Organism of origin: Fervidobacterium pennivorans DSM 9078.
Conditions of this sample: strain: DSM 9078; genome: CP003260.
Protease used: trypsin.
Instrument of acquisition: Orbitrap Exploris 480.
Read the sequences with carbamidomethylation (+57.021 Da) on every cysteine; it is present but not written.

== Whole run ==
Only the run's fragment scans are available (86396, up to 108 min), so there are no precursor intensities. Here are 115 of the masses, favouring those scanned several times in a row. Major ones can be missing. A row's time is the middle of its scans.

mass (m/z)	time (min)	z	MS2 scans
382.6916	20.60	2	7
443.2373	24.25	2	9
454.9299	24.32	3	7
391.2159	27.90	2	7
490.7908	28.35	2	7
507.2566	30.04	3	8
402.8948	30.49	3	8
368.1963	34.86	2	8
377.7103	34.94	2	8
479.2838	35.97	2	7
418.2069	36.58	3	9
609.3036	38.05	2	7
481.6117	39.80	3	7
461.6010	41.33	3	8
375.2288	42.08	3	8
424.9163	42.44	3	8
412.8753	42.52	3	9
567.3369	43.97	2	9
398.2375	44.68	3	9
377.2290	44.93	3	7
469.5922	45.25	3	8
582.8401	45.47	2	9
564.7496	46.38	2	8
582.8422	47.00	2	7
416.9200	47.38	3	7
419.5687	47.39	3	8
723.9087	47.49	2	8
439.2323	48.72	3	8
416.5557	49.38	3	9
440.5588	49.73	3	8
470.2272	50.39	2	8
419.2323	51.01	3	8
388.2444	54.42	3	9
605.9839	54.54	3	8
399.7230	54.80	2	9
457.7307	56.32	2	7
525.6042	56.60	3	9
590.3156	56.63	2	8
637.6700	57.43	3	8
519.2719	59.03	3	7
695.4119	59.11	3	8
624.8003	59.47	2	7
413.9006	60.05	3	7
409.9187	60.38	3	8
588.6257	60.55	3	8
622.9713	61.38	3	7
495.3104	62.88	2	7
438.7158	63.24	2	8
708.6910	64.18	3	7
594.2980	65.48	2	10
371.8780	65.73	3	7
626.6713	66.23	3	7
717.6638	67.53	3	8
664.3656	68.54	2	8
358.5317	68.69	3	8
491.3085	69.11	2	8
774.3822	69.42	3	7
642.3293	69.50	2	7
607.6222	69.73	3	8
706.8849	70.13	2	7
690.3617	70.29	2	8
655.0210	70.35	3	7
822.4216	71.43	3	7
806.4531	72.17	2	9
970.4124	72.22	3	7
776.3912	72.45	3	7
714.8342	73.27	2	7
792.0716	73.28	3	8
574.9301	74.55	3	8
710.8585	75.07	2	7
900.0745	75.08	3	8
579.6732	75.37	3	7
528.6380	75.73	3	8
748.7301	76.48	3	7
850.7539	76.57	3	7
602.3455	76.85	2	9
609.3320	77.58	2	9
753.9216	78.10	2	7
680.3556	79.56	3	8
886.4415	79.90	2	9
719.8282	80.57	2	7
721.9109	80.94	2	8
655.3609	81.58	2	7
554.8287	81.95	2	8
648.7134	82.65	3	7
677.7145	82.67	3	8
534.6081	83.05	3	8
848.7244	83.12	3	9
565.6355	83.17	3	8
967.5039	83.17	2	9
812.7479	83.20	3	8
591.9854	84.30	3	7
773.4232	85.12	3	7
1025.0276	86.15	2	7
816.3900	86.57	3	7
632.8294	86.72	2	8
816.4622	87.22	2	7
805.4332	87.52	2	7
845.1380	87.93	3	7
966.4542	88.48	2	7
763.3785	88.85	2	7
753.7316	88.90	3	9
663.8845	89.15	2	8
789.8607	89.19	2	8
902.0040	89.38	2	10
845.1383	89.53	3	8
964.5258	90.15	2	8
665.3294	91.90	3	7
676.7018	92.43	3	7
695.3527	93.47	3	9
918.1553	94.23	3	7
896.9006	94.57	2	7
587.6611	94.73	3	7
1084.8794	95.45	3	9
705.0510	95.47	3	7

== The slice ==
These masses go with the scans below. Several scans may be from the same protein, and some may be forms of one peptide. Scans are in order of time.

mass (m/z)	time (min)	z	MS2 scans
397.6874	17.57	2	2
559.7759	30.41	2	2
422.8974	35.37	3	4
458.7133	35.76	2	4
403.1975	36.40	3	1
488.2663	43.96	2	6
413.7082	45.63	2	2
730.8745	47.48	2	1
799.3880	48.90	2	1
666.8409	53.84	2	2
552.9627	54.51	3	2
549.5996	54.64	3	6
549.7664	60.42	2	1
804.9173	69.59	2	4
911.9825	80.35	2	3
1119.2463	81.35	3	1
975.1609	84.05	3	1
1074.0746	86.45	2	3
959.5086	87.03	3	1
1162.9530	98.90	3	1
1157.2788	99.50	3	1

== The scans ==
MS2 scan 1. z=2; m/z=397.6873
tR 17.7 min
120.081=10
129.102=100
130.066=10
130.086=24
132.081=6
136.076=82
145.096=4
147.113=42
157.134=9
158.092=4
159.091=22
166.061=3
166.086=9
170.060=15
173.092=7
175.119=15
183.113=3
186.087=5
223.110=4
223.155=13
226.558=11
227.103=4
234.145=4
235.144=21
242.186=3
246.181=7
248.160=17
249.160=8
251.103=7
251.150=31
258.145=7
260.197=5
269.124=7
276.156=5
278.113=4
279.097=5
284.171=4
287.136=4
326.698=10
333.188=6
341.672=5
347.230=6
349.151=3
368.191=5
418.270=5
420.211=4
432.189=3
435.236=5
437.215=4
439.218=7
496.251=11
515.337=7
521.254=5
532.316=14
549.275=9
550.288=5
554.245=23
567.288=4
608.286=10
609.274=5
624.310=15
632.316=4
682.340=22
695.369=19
Leading candidate: WSTGDTK
Confidence in the match: 99%
Peak labels: 147.113 y1, 248.160 y2, 420.211 y4, 521.254 y5, 608.286 y6, 432.189 b4, 129.102 y1-H2O, 130.086 y1-NH3, 159.091 immonium W

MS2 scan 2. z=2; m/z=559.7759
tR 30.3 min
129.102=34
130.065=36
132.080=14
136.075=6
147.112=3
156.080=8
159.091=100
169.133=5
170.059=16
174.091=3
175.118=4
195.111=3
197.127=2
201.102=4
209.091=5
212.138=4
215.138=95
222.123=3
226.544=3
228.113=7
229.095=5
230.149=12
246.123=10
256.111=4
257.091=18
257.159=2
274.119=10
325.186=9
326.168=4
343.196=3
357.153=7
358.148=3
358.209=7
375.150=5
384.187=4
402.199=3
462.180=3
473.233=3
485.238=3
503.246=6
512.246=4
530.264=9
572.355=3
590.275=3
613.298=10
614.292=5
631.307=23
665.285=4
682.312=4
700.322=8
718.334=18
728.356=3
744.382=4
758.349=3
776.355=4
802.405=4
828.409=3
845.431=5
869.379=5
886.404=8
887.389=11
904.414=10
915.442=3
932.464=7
Against scan 1, this peptide measures about 324.18 Da heavier. Shifted by that mass: that scan's y4 to 744.382 (y7 here), y5 to 845.431 (y8 here), y6 to 932.464 (y9 here).
Leading candidate: WSTGDTKQPV
Confidence in the match: 99%
Peak labels: 215.138 y2, 343.196 y3, 744.382 y7, 845.431 y8, 932.464 y9, 274.119 b2, 776.355 b7, 904.414 b8, 197.127 y2-H2O, 325.186 y3-H2O, 326.168 y3-NH3, 828.409 y8-NH3, 915.442 y9-NH3, 256.111 b2-H2O, 357.153 b3-H2O, 758.349 b7-H2O, 886.404 b8-H2O, 887.389 b8-NH3, 246.123 a2, 212.138 internal TK-H2O, 230.149 internal TK, 257.159 internal KQ, 358.209 internal TKQ, 375.150 internal TGDT, 402.199 internal GDTK, 473.233 internal DTKQ, 159.091 immonium W

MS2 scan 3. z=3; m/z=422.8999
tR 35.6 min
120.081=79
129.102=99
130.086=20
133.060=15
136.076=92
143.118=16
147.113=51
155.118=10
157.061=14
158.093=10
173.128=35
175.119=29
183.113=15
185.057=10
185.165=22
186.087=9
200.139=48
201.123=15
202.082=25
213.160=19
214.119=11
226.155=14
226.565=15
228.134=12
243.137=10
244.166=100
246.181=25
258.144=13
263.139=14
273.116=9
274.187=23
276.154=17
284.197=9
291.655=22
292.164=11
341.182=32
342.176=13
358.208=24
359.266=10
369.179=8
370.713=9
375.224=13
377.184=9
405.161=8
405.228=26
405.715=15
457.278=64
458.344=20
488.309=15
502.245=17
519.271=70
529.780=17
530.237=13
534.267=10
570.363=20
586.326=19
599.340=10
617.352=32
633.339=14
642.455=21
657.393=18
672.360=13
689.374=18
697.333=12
Leading candidate: YKGGGFSIVNPK
Confidence in the match: 99%
Peak labels: 147.113 y1, 244.166 y2, 358.208 y3, 457.278 y4, 570.363 y5, 657.393 y6, 292.164 b2, 697.333 b7, 405.715 b8++, 129.102 y1-H2O, 130.086 y1-NH3, 226.155 y2-H2O, 341.182 y3-NH3, 120.081 immonium F, 136.076 immonium Y

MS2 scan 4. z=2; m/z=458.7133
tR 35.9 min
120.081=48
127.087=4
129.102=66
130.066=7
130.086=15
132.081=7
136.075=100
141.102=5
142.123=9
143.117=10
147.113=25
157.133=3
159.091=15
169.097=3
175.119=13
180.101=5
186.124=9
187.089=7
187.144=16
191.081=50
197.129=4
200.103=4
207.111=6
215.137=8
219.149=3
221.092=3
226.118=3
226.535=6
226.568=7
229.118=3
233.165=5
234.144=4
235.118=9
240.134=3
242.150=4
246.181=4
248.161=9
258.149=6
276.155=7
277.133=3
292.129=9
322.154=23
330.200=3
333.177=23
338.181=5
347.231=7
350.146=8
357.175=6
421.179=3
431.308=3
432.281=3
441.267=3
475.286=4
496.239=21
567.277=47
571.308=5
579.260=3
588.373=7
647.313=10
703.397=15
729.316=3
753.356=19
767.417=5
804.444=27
Leading candidate: YWAYGEK
Confidence in the match: 99%
Peak labels: 147.113 y1, 276.155 y2, 333.177 y3, 496.239 y4, 567.277 y5, 753.356 y6, 350.146 b2, 129.102 y1-H2O, 130.086 y1-NH3, 322.154 a2, 292.129 internal AYG, 136.075 immonium Y, 159.091 immonium W
Another precursor seems to contribute: ITDLQLSK (2+), giving 215.137 b2, 234.144 y2, 347.231 y3, 475.286 y4, 571.308 b5, 588.373 y5, 703.397 y6, 804.444 y7

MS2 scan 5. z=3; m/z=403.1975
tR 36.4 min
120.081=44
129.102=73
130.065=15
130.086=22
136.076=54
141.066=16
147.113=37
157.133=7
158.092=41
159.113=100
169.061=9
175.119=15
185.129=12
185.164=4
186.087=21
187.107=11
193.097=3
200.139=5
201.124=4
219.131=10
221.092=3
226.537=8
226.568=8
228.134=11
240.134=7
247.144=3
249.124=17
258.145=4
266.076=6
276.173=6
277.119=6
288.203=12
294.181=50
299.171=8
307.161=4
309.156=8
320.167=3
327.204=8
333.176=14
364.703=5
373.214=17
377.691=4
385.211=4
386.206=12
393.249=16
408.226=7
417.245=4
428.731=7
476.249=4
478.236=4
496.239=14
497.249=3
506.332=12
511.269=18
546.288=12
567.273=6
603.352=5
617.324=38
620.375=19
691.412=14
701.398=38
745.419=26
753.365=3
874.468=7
Compared with scan 4, this peptide measures about 291.16 Da heavier. Recurring here: that scan's y1, y3, y4, y5 and y6.
Leading candidate: YKYWAYGEK
Confidence in the match: 90%
Peak labels: 147.113 y1, 333.176 y3, 496.239 y4, 567.273 y5, 753.365 y6, 129.102 y1-H2O, 130.086 y1-NH3, 258.145 y2-H2O, 478.236 y4-H2O, 136.076 immonium Y

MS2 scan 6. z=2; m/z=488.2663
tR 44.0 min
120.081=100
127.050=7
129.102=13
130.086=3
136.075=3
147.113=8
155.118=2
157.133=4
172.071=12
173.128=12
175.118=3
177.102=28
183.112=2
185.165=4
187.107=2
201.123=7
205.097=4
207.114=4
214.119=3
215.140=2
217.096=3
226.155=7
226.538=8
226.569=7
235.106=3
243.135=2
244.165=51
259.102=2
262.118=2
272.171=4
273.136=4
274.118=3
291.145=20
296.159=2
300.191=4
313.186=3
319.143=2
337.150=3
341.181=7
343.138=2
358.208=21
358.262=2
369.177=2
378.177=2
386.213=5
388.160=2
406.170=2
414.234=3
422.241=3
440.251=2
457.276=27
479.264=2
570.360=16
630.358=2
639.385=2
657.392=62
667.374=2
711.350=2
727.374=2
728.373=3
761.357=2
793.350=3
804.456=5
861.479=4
Relative to scan 3, this peptide measures about 291.16 Da lighter. Shared peaks include scan 3's y1, y2, y3, y4, y5 and y6. Shifted by that mass: scan 3's b7 to 406.170 (b5 here).
Leading candidate: GGGFSIVNPK
Confidence in the match: 99%
Peak labels: 147.113 y1, 244.165 y2, 358.208 y3, 457.276 y4, 570.360 y5, 657.392 y6, 804.456 y7, 861.479 y8, 172.071 b3, 319.143 b4, 406.170 b5, 129.102 y1-H2O, 130.086 y1-NH3, 226.155 y2-H2O, 341.181 y3-NH3, 440.251 y4-NH3, 639.385 y6-H2O, 422.241 y8-H2O++, 388.160 b5-H2O, 291.145 a4, 378.177 a5, 479.264 parent-H2O++, 173.128 internal SI-CO, 177.102 internal GF-CO, 183.112 internal SI-H2O, 201.123 internal SI, 205.097 internal GF, 207.114 internal FS-CO, 214.119 internal VN, 217.096 internal FS-H2O, 235.106 internal FS, 262.118 internal GGF, 300.191 internal SIV, 414.234 internal SIVN, 120.081 immonium F

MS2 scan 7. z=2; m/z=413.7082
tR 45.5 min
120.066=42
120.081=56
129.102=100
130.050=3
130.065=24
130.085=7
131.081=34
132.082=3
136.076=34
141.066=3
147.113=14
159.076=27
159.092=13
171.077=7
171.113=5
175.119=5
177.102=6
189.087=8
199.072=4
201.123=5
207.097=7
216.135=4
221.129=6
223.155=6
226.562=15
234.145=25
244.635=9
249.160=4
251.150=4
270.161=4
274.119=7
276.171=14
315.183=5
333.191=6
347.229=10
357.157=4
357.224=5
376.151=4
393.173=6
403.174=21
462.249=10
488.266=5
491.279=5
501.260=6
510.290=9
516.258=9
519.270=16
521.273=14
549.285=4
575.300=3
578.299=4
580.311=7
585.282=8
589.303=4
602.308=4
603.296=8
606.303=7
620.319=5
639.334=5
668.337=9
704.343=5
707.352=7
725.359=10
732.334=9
Leading candidate: TGFKWST
Confidence in the match: 99%
Peak labels: 120.066 y1, 207.097 y2, 393.173 y3, 521.273 y4, 668.337 y5, 725.359 y6, 159.076 b2, 620.319 b5, 707.352 b6, 189.087 y2-H2O, 141.066 b2-H2O, 602.308 b5-H2O, 603.296 b5-NH3, 131.081 a2, 333.191 internal GFK, 462.249 internal FKW, 519.270 internal GFKW, 549.285 internal FKWS, 120.081 immonium F, 159.092 immonium W

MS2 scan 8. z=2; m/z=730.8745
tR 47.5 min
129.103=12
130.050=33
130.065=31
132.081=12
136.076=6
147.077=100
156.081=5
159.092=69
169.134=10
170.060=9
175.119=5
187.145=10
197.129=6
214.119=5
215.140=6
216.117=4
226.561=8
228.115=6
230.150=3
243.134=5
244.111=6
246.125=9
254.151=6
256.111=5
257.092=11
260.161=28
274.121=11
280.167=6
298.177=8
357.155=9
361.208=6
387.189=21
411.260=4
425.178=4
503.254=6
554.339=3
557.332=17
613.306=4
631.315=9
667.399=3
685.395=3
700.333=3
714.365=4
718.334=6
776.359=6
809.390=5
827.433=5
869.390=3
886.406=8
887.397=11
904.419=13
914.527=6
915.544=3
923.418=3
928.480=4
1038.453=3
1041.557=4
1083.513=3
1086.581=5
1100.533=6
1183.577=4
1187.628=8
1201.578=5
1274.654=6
Compared with scan 2, the neutral mass is about 342.20 Da heavier. Shared peaks include scan 2's b2, b7 and b8. Moved by the same mass: that scan's y2 to 557.332 (y5 here), y3 to 685.395 (y6 here), y7 to 1086.581 (y10 here), y8 to 1187.628 (y11 here), y9 to 1274.654 (y12 here).
Leading candidate: WSTGDTKQPVTLQ
Confidence in the match: 99%
Peak labels: 147.077 y1, 260.161 y2, 361.208 y3, 557.332 y5, 685.395 y6, 914.527 y8, 1086.581 y10, 1187.628 y11, 1274.654 y12, 274.121 b2, 776.359 b7, 904.419 b8, 1100.533 b10, 1201.578 b11, 130.050 y1-NH3, 243.134 y2-NH3, 256.111 b2-H2O, 357.155 b3-H2O, 886.406 b8-H2O, 887.397 b8-NH3, 1083.513 b10-NH3, 1183.577 b11-H2O, 246.125 a2, 169.134 internal PV-CO, 187.145 internal TL-CO, 197.129 internal PV, 215.140 internal TL, 230.150 internal TK, 280.167 internal PVT-H2O, 298.177 internal PVT, 411.260 internal PVTL, 159.092 immonium W

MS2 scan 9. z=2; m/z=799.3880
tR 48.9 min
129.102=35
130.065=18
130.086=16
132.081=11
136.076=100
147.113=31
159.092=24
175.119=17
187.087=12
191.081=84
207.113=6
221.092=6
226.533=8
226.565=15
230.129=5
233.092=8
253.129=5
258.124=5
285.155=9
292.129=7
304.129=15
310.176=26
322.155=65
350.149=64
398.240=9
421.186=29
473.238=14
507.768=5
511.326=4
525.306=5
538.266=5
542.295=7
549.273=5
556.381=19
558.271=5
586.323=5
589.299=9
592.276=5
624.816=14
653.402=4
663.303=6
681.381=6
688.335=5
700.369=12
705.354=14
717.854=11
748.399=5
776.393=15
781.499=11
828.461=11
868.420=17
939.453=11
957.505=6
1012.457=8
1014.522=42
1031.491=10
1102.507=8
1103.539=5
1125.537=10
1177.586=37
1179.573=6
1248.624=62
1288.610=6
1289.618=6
Compared with scan 4, this peptide measures about 681.35 Da heavier. Shared peaks include that scan's b2 and y1. Moved by the same mass: scan 4's y2 to 957.505 (y7 here), y3 to 1014.522 (y8 here), y4 to 1177.586 (y9 here), y5 to 1248.624 (y10 here).
Leading candidate: YWAYGEKNIYYK
Confidence in the match: 99%
Peak labels: 147.113 y1, 310.176 y2, 473.238 y3, 586.323 y4, 700.369 y5, 828.461 y6, 957.505 y7, 1014.522 y8, 507.768 y8++, 1177.586 y9, 589.299 y9++, 1248.624 y10, 624.816 y10++, 717.854 y11++, 350.149 b2, 421.186 b3, 1012.457 b8, 1125.537 b9, 1288.610 b10, 129.102 y1-H2O, 130.086 y1-NH3, 322.155 a2, 221.092 internal YG, 230.129 internal WA-CO, 258.124 internal WA, 292.129 internal AYG, 136.076 immonium Y, 159.092 immonium W, 1289.618 b10 13C

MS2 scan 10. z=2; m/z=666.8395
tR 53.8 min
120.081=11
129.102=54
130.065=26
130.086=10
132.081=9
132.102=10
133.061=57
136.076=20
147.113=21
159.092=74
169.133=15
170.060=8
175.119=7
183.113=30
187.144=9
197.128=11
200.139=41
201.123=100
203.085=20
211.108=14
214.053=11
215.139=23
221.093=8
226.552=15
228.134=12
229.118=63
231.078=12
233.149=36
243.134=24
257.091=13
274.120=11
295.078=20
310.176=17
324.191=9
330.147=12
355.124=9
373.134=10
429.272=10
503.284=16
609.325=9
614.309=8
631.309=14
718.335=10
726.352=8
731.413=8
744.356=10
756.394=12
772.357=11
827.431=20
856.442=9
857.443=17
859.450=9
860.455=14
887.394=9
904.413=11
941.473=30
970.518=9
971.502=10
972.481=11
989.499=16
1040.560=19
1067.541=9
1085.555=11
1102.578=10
Leading candidate: WSTGDTKQPVTL
Confidence in the match: 45%
Peak labels: 132.102 y1, 233.149 y2, 429.272 y4, 274.120 b2, 904.413 b8, 215.139 y2-H2O, 887.394 b8-NH3, 159.092 immonium W

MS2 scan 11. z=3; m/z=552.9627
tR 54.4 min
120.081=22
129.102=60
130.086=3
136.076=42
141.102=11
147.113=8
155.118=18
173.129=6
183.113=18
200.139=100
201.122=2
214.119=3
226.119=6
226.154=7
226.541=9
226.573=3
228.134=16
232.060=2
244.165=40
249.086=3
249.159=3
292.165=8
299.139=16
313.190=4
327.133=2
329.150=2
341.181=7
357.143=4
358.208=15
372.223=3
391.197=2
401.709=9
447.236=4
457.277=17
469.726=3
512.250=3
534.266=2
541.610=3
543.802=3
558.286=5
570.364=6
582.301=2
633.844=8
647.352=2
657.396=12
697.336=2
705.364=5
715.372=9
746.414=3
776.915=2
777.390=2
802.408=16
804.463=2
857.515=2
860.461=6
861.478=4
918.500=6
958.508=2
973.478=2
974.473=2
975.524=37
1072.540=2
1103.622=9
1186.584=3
Compared with scan 3, the neutral mass is about 390.19 Da heavier. The peaks in common include scan 3's y1, y2, y3, y4, y5 and y6.
Leading candidate: NIYYKGGGFSIVNPK
Confidence in the match: 99%
Peak labels: 147.113 y1, 244.165 y2, 358.208 y3, 457.277 y4, 570.364 y5, 657.396 y6, 804.463 y7, 861.478 y8, 918.500 y9, 975.524 y10, 1103.622 y11, 633.844 y12++, 715.372 y13++, 228.134 b2, 391.197 b3, 129.102 y1-H2O, 130.086 y1-NH3, 226.154 y2-H2O, 341.181 y3-NH3, 958.508 y10-NH3, 543.802 y11-NH3++, 200.139 a2, 173.129 internal SI-CO, 183.113 internal SI-H2O, 201.122 internal SI, 214.119 internal VN, 292.165 internal YK, 299.139 internal YY-CO, 327.133 internal YY, 512.250 internal YYKG, 120.081 immonium F, 136.076 immonium Y

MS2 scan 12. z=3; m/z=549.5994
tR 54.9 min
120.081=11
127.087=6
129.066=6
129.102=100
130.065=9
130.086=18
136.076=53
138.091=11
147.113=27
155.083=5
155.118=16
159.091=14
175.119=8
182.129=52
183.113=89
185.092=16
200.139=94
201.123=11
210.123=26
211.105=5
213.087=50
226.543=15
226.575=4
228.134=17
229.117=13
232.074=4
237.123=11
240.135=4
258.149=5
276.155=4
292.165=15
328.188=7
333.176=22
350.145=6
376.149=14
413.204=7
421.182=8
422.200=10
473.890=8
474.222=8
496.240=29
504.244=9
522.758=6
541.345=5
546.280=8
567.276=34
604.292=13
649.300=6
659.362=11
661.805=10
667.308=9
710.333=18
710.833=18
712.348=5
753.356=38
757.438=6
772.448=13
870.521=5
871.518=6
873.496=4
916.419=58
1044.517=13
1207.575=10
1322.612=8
Relative to scan 5, this peptide measures about 439.21 Da heavier. The peaks in common include scan 5's y1, y3, y4, y5 and y6.
Leading candidate: QVPDYKYWAYGEK
Confidence in the match: 99%
Peak labels: 147.113 y1, 276.155 y2, 333.176 y3, 496.240 y4, 567.276 y5, 753.356 y6, 916.419 y7, 1044.517 y8, 522.758 y8++, 1207.575 y9, 604.292 y9++, 1322.612 y10, 661.805 y10++, 710.333 y11++, 473.890 y11+++, 228.134 b2, 129.102 y1-H2O, 130.086 y1-NH3, 210.123 b2-H2O, 211.105 b2-NH3, 422.200 b4-H2O, 649.300 b10-NH3++, 200.139 a2, 185.092 internal PD-CO, 213.087 internal PD, 292.165 internal YK, 376.149 internal PDY, 504.244 internal PDYK, 667.308 internal PDYKY, 136.076 immonium Y, 159.091 immonium W, 474.222 y11+++ 13C, 710.833 y11++ 13C

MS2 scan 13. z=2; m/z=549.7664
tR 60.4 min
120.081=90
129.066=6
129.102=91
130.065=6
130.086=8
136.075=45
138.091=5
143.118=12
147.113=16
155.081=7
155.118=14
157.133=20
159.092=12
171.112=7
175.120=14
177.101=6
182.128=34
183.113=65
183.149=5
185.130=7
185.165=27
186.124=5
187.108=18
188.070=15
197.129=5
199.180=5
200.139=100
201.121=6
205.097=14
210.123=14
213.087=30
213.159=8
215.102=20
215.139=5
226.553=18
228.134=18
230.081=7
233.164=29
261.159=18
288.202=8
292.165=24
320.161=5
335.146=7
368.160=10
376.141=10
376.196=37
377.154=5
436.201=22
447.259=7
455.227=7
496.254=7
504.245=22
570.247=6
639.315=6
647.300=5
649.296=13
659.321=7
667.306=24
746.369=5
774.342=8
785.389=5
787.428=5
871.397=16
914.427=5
Compared with scan 12, this peptide measures about 548.26 Da lighter. Shared peaks include scan 12's b2. Shifted by that mass: scan 12's y6 to 205.097 (y1 here), y7 to 368.160 (y2 here), y8 to 496.254 (y3 here), y9 to 659.321 (y4 here), y10 to 774.342 (y5 here).
Leading candidate: QVPDYKYW
Confidence in the match: 95%
Peak labels: 205.097 y1, 368.160 y2, 496.254 y3, 659.321 y4, 774.342 y5, 871.397 y6, 436.201 y6++, 228.134 b2, 210.123 b2-H2O, 200.139 a2, 455.227 internal YKY, 504.245 internal PDYK, 667.306 internal PDYKY, 136.075 immonium Y, 159.092 immonium W

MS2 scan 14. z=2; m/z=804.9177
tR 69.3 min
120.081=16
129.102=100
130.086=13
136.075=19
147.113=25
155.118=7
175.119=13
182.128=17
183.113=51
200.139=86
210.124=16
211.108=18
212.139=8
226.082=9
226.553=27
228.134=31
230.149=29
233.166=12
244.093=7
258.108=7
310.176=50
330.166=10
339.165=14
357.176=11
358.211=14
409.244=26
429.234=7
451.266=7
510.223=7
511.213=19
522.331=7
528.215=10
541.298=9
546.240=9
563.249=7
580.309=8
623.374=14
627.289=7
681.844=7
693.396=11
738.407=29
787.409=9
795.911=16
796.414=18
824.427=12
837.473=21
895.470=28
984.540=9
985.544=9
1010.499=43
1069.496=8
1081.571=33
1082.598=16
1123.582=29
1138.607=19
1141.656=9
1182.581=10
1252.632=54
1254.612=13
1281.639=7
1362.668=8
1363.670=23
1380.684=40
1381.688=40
Leading candidate: QVENGPFVDTIVYK
Confidence in the match: 99%
Peak labels: 147.113 y1, 310.176 y2, 409.244 y3, 522.331 y4, 623.374 y5, 738.407 y6, 837.473 y7, 984.540 y8, 541.298 y9++, 1138.607 y10, 1381.688 y12, 228.134 b2, 357.176 b3, 129.102 y1-H2O, 130.086 y1-NH3, 1363.670 y12-H2O, 210.124 b2-H2O, 211.108 b2-NH3, 339.165 b3-H2O, 510.223 b5-H2O, 511.213 b5-NH3, 1069.496 b10-H2O, 1182.581 b11-H2O, 1281.639 b12-H2O, 200.139 a2, 795.911 parent-H2O++, 796.414 parent-NH3++, 226.082 internal EN-H2O, 244.093 internal EN, 330.166 internal DTI, 429.234 internal VDTI, 120.081 immonium F, 136.075 immonium Y, 985.544 y8 13C

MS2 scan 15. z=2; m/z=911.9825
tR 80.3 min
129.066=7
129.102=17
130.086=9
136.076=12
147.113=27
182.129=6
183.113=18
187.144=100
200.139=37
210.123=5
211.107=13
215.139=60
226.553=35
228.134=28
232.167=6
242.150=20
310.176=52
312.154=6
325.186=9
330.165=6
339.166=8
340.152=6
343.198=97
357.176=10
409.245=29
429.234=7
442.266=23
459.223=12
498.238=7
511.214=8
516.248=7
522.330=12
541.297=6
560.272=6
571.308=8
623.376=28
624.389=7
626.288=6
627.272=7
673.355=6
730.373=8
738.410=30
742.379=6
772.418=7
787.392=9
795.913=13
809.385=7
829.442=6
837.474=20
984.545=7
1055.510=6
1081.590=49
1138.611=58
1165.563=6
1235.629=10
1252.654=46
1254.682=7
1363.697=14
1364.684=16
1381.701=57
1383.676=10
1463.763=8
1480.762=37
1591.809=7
Compared with scan 14, the neutral mass is about 214.13 Da heavier. Shared peaks include that scan's y4, y5, y6, y7, y8, y9++, y10 and y12. Moved by the same mass: scan 14's b2 to 442.266 (b4 here), b3 to 571.308 (b5 here).
Leading candidate: TLQVENGPFVDTIVYK
Confidence in the match: 99%
Peak labels: 147.113 y1, 310.176 y2, 409.245 y3, 522.330 y4, 623.376 y5, 738.410 y6, 837.474 y7, 984.545 y8, 1081.590 y9, 541.297 y9++, 1138.611 y10, 1252.654 y11, 1381.701 y12, 1480.762 y13, 215.139 b2, 343.198 b3, 442.266 b4, 571.308 b5, 742.379 b7, 129.102 y1-H2O, 130.086 y1-NH3, 1235.629 y11-NH3, 1363.697 y12-H2O, 1364.684 y12-NH3, 1591.809 y14-NH3, 795.913 y14-H2O++, 325.186 b3-H2O, 187.144 a2, 200.139 internal QV-CO, 228.134 internal QV, 242.150 internal LQ, 312.154 internal DTI-H2O, 330.165 internal DTI, 339.166 internal QVE-H2O, 357.176 internal QVE, 429.234 internal VDTI, 459.223 internal PFVD, 560.272 internal PFVDT, 673.355 internal PFVDTI, 136.076 immonium Y

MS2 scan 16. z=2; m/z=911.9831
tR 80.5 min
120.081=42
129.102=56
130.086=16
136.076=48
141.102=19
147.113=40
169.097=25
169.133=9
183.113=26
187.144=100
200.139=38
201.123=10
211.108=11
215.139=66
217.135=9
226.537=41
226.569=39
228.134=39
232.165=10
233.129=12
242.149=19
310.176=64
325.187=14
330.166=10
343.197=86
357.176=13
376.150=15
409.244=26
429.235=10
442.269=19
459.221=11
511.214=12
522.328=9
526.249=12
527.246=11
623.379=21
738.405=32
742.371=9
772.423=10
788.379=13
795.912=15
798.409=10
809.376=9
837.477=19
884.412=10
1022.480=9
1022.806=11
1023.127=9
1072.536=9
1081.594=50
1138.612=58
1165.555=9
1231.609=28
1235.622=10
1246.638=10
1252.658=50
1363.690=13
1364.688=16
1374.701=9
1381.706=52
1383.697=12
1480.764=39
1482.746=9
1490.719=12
The same precursor as scan 15 and at about the same time. Recurring here: that scan's y5, y6, y7, y9, y10, y11, y12 and y13.
Leading candidate: TLQVENGPFVDTIVYK
Confidence in the match: 99%
Peak labels: 147.113 y1, 310.176 y2, 409.244 y3, 522.328 y4, 623.379 y5, 738.405 y6, 837.477 y7, 1081.594 y9, 1138.612 y10, 1252.658 y11, 1381.706 y12, 1480.764 y13, 215.139 b2, 343.197 b3, 442.269 b4, 742.371 b7, 129.102 y1-H2O, 130.086 y1-NH3, 1235.622 y11-NH3, 1363.690 y12-H2O, 795.912 y14-H2O++, 325.187 b3-H2O, 187.144 a2, 200.139 internal QV-CO, 228.134 internal QV, 242.149 internal LQ, 330.166 internal DTI, 357.176 internal QVE, 429.235 internal VDTI, 459.221 internal PFVD, 120.081 immonium F, 136.076 immonium Y, 1364.688 y12-H2O 13C

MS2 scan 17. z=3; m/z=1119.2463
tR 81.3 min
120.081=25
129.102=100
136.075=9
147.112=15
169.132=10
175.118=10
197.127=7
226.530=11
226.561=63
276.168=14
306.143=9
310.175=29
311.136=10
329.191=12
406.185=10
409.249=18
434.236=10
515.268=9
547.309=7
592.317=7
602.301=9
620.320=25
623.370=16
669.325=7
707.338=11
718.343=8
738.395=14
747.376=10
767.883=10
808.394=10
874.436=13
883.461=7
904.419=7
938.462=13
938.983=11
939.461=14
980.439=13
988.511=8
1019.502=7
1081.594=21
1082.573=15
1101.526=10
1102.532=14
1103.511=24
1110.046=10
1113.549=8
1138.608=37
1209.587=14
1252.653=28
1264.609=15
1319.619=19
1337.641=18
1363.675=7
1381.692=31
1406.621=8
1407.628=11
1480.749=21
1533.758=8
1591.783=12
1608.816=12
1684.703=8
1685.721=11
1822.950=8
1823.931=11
Against scan 16, this peptide measures about 1532.77 Da heavier. Shared peaks include scan 16's y2, y5, y6, y9, y10, y11, y12 and y13.
Leading candidate: TGFKWSTGDTKQPVTLQVENGPFVDTIVYK
Confidence in the match: 99%
Peak labels: 147.112 y1, 310.175 y2, 623.370 y5, 738.395 y6, 1081.594 y9, 1138.608 y10, 1252.653 y11, 1381.692 y12, 1480.749 y13, 1608.816 y14, 1822.950 y16, 306.143 b3, 434.236 b4, 620.320 b5, 707.338 b6, 808.394 b7, 980.439 b9, 1209.587 b11, 1337.641 b12, 669.325 b12++, 1533.758 b14, 129.102 y1-H2O, 1363.675 y12-H2O, 1591.783 y14-NH3, 602.301 b5-H2O, 1319.619 b12-H2O, 592.317 a5, 1113.549 parent-NH3+++, 169.132 internal PV-CO, 197.127 internal PV, 276.168 internal FK, 120.081 immonium F, 136.075 immonium Y

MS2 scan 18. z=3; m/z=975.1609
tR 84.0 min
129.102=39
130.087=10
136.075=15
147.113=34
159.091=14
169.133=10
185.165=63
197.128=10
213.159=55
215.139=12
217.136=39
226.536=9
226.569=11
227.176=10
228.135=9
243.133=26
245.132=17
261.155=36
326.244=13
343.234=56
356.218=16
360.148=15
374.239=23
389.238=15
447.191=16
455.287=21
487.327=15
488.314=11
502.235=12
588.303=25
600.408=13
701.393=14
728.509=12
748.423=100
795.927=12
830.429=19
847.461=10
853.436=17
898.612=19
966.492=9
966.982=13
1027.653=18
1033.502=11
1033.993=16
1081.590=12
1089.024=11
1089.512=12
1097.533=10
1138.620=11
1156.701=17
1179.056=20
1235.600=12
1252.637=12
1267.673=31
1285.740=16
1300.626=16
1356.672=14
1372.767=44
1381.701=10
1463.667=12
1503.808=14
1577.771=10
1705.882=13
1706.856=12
Leading candidate: WSTGDTKQPVTLQ[+0.9840]VENGPFVDTIVYK
Confidence in the match: 40%
Competing matches: WSTGDTKQ[+0.9840]PVTLQVENGPFVDTIVYK (15%)
Peak labels for the first candidate: 147.113 y1, 1081.590 y9, 1138.620 y10, 1252.637 y11, 1381.701 y12, 129.102 y1-H2O, 130.087 y1-NH3, 1705.882 y15-NH3, 853.436 y15-NH3++, 136.075 immonium Y, 159.091 immonium W

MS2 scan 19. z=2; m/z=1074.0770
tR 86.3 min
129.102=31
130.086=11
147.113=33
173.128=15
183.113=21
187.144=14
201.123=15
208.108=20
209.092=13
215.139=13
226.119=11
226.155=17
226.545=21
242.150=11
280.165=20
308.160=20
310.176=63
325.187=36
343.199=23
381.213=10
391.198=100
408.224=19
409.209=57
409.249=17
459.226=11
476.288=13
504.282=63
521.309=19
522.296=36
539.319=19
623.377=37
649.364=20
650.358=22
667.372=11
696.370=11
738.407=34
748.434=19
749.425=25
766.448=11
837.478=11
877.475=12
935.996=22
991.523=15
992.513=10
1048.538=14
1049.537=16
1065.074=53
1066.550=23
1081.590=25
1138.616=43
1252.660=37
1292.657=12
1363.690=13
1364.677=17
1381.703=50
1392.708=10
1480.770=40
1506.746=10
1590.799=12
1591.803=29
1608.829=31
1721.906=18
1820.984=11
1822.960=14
Compared with scan 16, the neutral mass is about 324.19 Da heavier. Recurring here: scan 16's y5, y6, y7, y9, y10, y11, y12 and y13. Shifted by that mass: that scan's b2 to 539.319 (b5 here), b3 to 667.372 (b6 here), b4 to 766.448 (b7 here), b7 to 1066.550 (b10 here).
Leading candidate: QPVTLQVENGPFVDTIVYK
Confidence in the match: 99%
Peak labels: 147.113 y1, 310.176 y2, 409.249 y3, 623.377 y5, 738.407 y6, 837.478 y7, 1081.590 y9, 1138.616 y10, 1252.660 y11, 1381.703 y12, 1480.770 y13, 1608.829 y14, 1721.906 y15, 1822.960 y16, 226.119 b2, 325.187 b3, 539.319 b5, 667.372 b6, 766.448 b7, 1066.550 b10, 129.102 y1-H2O, 130.086 y1-NH3, 1363.690 y12-H2O, 1364.677 y12-NH3, 1591.803 y14-NH3, 208.108 b2-H2O, 209.092 b2-NH3, 308.160 b3-NH3, 408.224 b4-H2O, 409.209 b4-NH3, 521.309 b5-H2O, 522.296 b5-NH3, 649.364 b6-H2O, 650.358 b6-NH3, 748.434 b7-H2O, 749.425 b7-NH3, 877.475 b8-H2O, 991.523 b9-H2O, 992.513 b9-NH3, 1048.538 b10-H2O, 1049.537 b10-NH3, 1292.657 b12-H2O, 1392.708 b13-NH3, 1065.074 parent-H2O++, 173.128 internal VT-CO, 183.113 internal VT-H2O, 187.144 internal TL-CO, 201.123 internal VT, 215.139 internal TL, 242.150 internal LQ, 343.199 internal TLQ, 459.226 internal PFVD

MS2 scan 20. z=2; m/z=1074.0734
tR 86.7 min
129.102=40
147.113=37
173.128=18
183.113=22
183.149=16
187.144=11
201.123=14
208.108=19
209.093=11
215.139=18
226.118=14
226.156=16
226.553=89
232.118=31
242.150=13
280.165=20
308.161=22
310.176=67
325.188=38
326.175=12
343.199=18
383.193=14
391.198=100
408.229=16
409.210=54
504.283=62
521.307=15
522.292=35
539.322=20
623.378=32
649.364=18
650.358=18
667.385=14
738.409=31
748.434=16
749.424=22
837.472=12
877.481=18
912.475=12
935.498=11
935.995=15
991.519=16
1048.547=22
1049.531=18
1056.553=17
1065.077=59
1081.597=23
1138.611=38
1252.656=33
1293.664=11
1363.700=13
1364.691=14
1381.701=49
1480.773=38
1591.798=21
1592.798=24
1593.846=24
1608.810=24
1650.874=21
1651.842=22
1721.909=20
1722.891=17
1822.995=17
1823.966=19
Same precursor as scan 19 and at about the same time. The peaks in common include scan 19's y7, y9, y10, y11, y12, y13, y14 and y15.
Leading candidate: QPVTLQVENGPFVDTIVYK
Confidence in the match: 99%
Peak labels: 147.113 y1, 310.176 y2, 623.378 y5, 738.409 y6, 837.472 y7, 1081.597 y9, 1138.611 y10, 1252.656 y11, 1381.701 y12, 1480.773 y13, 1608.810 y14, 1721.909 y15, 226.118 b2, 325.188 b3, 539.322 b5, 667.385 b6, 129.102 y1-H2O, 1363.700 y12-H2O, 1364.691 y12-NH3, 1591.798 y14-NH3, 208.108 b2-H2O, 209.093 b2-NH3, 308.161 b3-NH3, 408.229 b4-H2O, 409.210 b4-NH3, 521.307 b5-H2O, 522.292 b5-NH3, 649.364 b6-H2O, 650.358 b6-NH3, 748.434 b7-H2O, 749.424 b7-NH3, 877.481 b8-H2O, 991.519 b9-H2O, 1048.547 b10-H2O, 1049.531 b10-NH3, 1293.664 b12-NH3, 1065.077 parent-H2O++, 173.128 internal VT-CO, 183.113 internal VT-H2O, 187.144 internal TL-CO, 201.123 internal VT, 215.139 internal TL, 242.150 internal LQ, 343.199 internal TLQ, 1592.798 y14-NH3 13C

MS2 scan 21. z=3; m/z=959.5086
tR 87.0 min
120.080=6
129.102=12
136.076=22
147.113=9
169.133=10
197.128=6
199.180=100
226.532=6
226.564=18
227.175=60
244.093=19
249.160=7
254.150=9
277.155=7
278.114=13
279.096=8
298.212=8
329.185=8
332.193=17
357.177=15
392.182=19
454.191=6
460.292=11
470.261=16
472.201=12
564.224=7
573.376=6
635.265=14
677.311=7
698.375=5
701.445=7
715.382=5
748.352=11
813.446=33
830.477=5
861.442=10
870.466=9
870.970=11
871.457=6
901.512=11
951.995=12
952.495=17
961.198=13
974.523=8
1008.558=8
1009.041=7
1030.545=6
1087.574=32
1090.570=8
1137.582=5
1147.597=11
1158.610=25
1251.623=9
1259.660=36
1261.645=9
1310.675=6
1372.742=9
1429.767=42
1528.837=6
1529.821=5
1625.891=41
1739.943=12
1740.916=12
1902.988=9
Leading candidate: LIAGDIDYIYNPVGLTAGEAEQLKGQK
Confidence in the match: 99%
Peak labels: 147.113 y1, 332.193 y3, 460.292 y4, 573.376 y5, 830.477 y7, 901.512 y8, 1030.545 y9, 1087.574 y10, 1158.610 y11, 1259.660 y12, 1372.742 y13, 1429.767 y14, 715.382 y14++, 1528.837 y15, 1625.891 y16, 813.446 y16++, 1739.943 y17, 870.466 y17++, 1902.988 y18, 951.995 y18++, 1008.558 y19++, 1147.597 y21++, 1261.645 y23++, 227.175 b2, 298.212 b3, 470.261 b5, 698.375 b7, 861.442 b8, 974.523 b9, 1137.582 b10, 1251.623 b11, 129.102 y1-H2O, 199.180 a2, 169.133 internal PV-CO, 197.128 internal PV, 244.093 internal AGD, 249.160 internal YI-CO, 254.150 internal PVG, 277.155 internal YI, 278.114 internal YN, 279.096 internal DY, 357.177 internal IAGD, 392.182 internal IDY, 136.076 immonium Y, 870.970 y17++ 13C, 952.495 y18++ 13C

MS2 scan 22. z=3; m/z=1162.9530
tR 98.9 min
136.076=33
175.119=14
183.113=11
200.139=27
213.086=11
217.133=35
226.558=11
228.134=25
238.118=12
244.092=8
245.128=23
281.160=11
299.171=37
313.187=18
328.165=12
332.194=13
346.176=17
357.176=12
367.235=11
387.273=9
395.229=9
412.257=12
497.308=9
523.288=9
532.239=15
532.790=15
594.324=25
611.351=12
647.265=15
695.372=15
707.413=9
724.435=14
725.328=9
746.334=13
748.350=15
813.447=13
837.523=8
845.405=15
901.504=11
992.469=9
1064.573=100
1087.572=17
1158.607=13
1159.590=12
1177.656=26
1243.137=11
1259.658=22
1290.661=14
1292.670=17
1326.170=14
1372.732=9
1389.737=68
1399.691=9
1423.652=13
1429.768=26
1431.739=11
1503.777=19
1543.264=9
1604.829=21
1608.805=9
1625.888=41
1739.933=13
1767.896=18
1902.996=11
Relative to scan 21, the neutral mass is about 610.33 Da heavier. Shared peaks include that scan's y11, y12, y13, y14, y16, y16++, y17 and y18. Shifted by that mass: scan 21's b2 to 837.523 (b8 here).
Leading candidate: QVAIQALIAGDIDYIYNPVGLTAGEAEQLKGQK
Confidence in the match: 99%
Peak labels: 332.194 y3, 901.504 y8, 1087.572 y10, 1158.607 y11, 1259.658 y12, 1372.732 y13, 1429.768 y14, 1625.888 y16, 813.447 y16++, 1739.933 y17, 1902.996 y18, 228.134 b2, 299.171 b3, 412.257 b4, 611.351 b6, 724.435 b7, 837.523 b8, 281.160 b3-H2O, 395.229 b4-NH3, 523.288 b5-NH3, 594.324 b6-NH3, 707.413 b7-NH3, 200.139 a2, 244.092 internal AGD, 313.187 internal AIQ, 357.176 internal IAGD, 367.235 internal PVGL, 136.076 immonium Y

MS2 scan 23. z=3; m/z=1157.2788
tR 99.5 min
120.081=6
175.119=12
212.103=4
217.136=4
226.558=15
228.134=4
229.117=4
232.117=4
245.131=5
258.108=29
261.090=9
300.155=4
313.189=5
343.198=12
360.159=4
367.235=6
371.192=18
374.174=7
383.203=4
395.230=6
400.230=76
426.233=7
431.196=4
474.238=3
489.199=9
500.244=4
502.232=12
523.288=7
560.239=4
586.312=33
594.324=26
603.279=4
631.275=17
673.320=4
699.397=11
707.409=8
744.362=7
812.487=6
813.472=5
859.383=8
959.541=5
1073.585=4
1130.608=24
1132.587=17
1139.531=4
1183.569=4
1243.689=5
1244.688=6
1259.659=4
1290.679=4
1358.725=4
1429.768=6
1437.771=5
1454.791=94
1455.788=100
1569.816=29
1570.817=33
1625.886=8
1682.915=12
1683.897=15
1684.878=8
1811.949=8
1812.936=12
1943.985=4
Against scan 22, this peptide measures about 17.02 Da lighter. The peaks in common include that scan's y12, y14 and y16. Shifted by that mass: scan 22's b4 to 395.230, b6 to 594.324, b7 to 707.409.
Leading candidate: [-17.0265]-QVAIQALIAGDIDYIYNPVGLTAGEAEQLKGQK
Confidence in the match: 90%
Peak labels: 1259.659 y12, 1429.768 y14, 1625.886 y16, 395.230 b4, 523.288 b5, 594.324 b6, 707.409 b7, 1569.816 b30++, 367.235 a4
Another precursor seems to contribute: AADLMELDPNIGNFLLWPQR (2+), giving 175.119 y1, 258.108 b3, 371.192 b4, 400.230 y3, 502.232 b5, 586.312 y4, 631.275 b6, 699.397 y5, 744.362 b7, 859.383 b8, 959.541 y7, 1073.585 y8, 1130.608 y9, 1183.569 b11, 1243.689 y10, 1454.791 y12, 1811.949 y15

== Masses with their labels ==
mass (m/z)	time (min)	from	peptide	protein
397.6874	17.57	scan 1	WSTGDTK	ABC-type dipeptide transport system, periplasmic component (H9UDD8)
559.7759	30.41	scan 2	WSTGDTKQPV	ABC-type dipeptide transport system, periplasmic component (H9UDD8)
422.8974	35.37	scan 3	YKGGGFSIVNPK	ABC-type dipeptide transport system, periplasmic component (H9UDD8)
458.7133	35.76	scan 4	YWAYGEK	ABC-type dipeptide transport system, periplasmic component (H9UDD8)
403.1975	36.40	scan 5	YKYWAYGEK	ABC-type dipeptide transport system, periplasmic component (H9UDD8)
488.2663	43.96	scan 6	GGGFSIVNPK	ABC-type dipeptide transport system, periplasmic component (H9UDD8)
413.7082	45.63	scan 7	TGFKWST	ABC-type dipeptide transport system, periplasmic component (H9UDD8)
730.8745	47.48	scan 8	WSTGDTKQPVTLQ	ABC-type dipeptide transport system, periplasmic component (H9UDD8)
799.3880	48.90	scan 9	YWAYGEKNIYYK	ABC-type dipeptide transport system, periplasmic component (H9UDD8)
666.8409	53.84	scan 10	WSTGDTKQPVTL (only a guess)	ABC-type dipeptide transport system, periplasmic component (H9UDD8), if the peptide is right
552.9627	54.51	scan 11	NIYYKGGGFSIVNPK	ABC-type dipeptide transport system, periplasmic component (H9UDD8)
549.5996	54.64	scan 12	QVPDYKYWAYGEK	ABC-type dipeptide transport system, periplasmic component (H9UDD8)
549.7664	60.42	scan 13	QVPDYKYW	ABC-type dipeptide transport system, periplasmic component (H9UDD8)
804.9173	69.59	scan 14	QVENGPFVDTIVYK	ABC-type dipeptide transport system, periplasmic component (H9UDD8)
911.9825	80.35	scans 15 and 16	TLQVENGPFVDTIVYK	ABC-type dipeptide transport system, periplasmic component (H9UDD8)
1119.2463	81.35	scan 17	TGFKWSTGDTKQPVTLQVENGPFVDTIVYK	ABC-type dipeptide transport system, periplasmic component (H9UDD8)
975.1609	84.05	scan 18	WSTGDTKQPVTLQ[+0.9840]VENGPFVDTIVYK (only a guess)	ABC-type dipeptide transport system, periplasmic component (H9UDD8), if the peptide is right
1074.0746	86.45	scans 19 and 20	QPVTLQVENGPFVDTIVYK	ABC-type dipeptide transport system, periplasmic component (H9UDD8)
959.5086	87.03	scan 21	LIAGDIDYIYNPVGLTAGEAEQLKGQK	ABC-type dipeptide transport system, periplasmic component (H9UDD8)
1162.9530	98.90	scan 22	QVAIQALIAGDIDYIYNPVGLTAGEAEQLKGQK	ABC-type dipeptide transport system, periplasmic component (H9UDD8)
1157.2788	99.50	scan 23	[-17.0265]-QVAIQALIAGDIDYIYNPVGLTAGEAEQLKGQK	ABC-type dipeptide transport system, periplasmic component (H9UDD8)

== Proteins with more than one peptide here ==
- Scans 1, 2, 3, 4, 5, 6, 7, 8, 9, 11, 12, 13, 14, 15, 16, 17, 19, 20, 21, 22 and 23: 18 peptides of ABC-type dipeptide transport system, periplasmic component (Ferpe_1462, H9UDD8). These scans cover residues 214-271 and 277-309 of its 604 residues. Scans 10 and 18 may belong here too.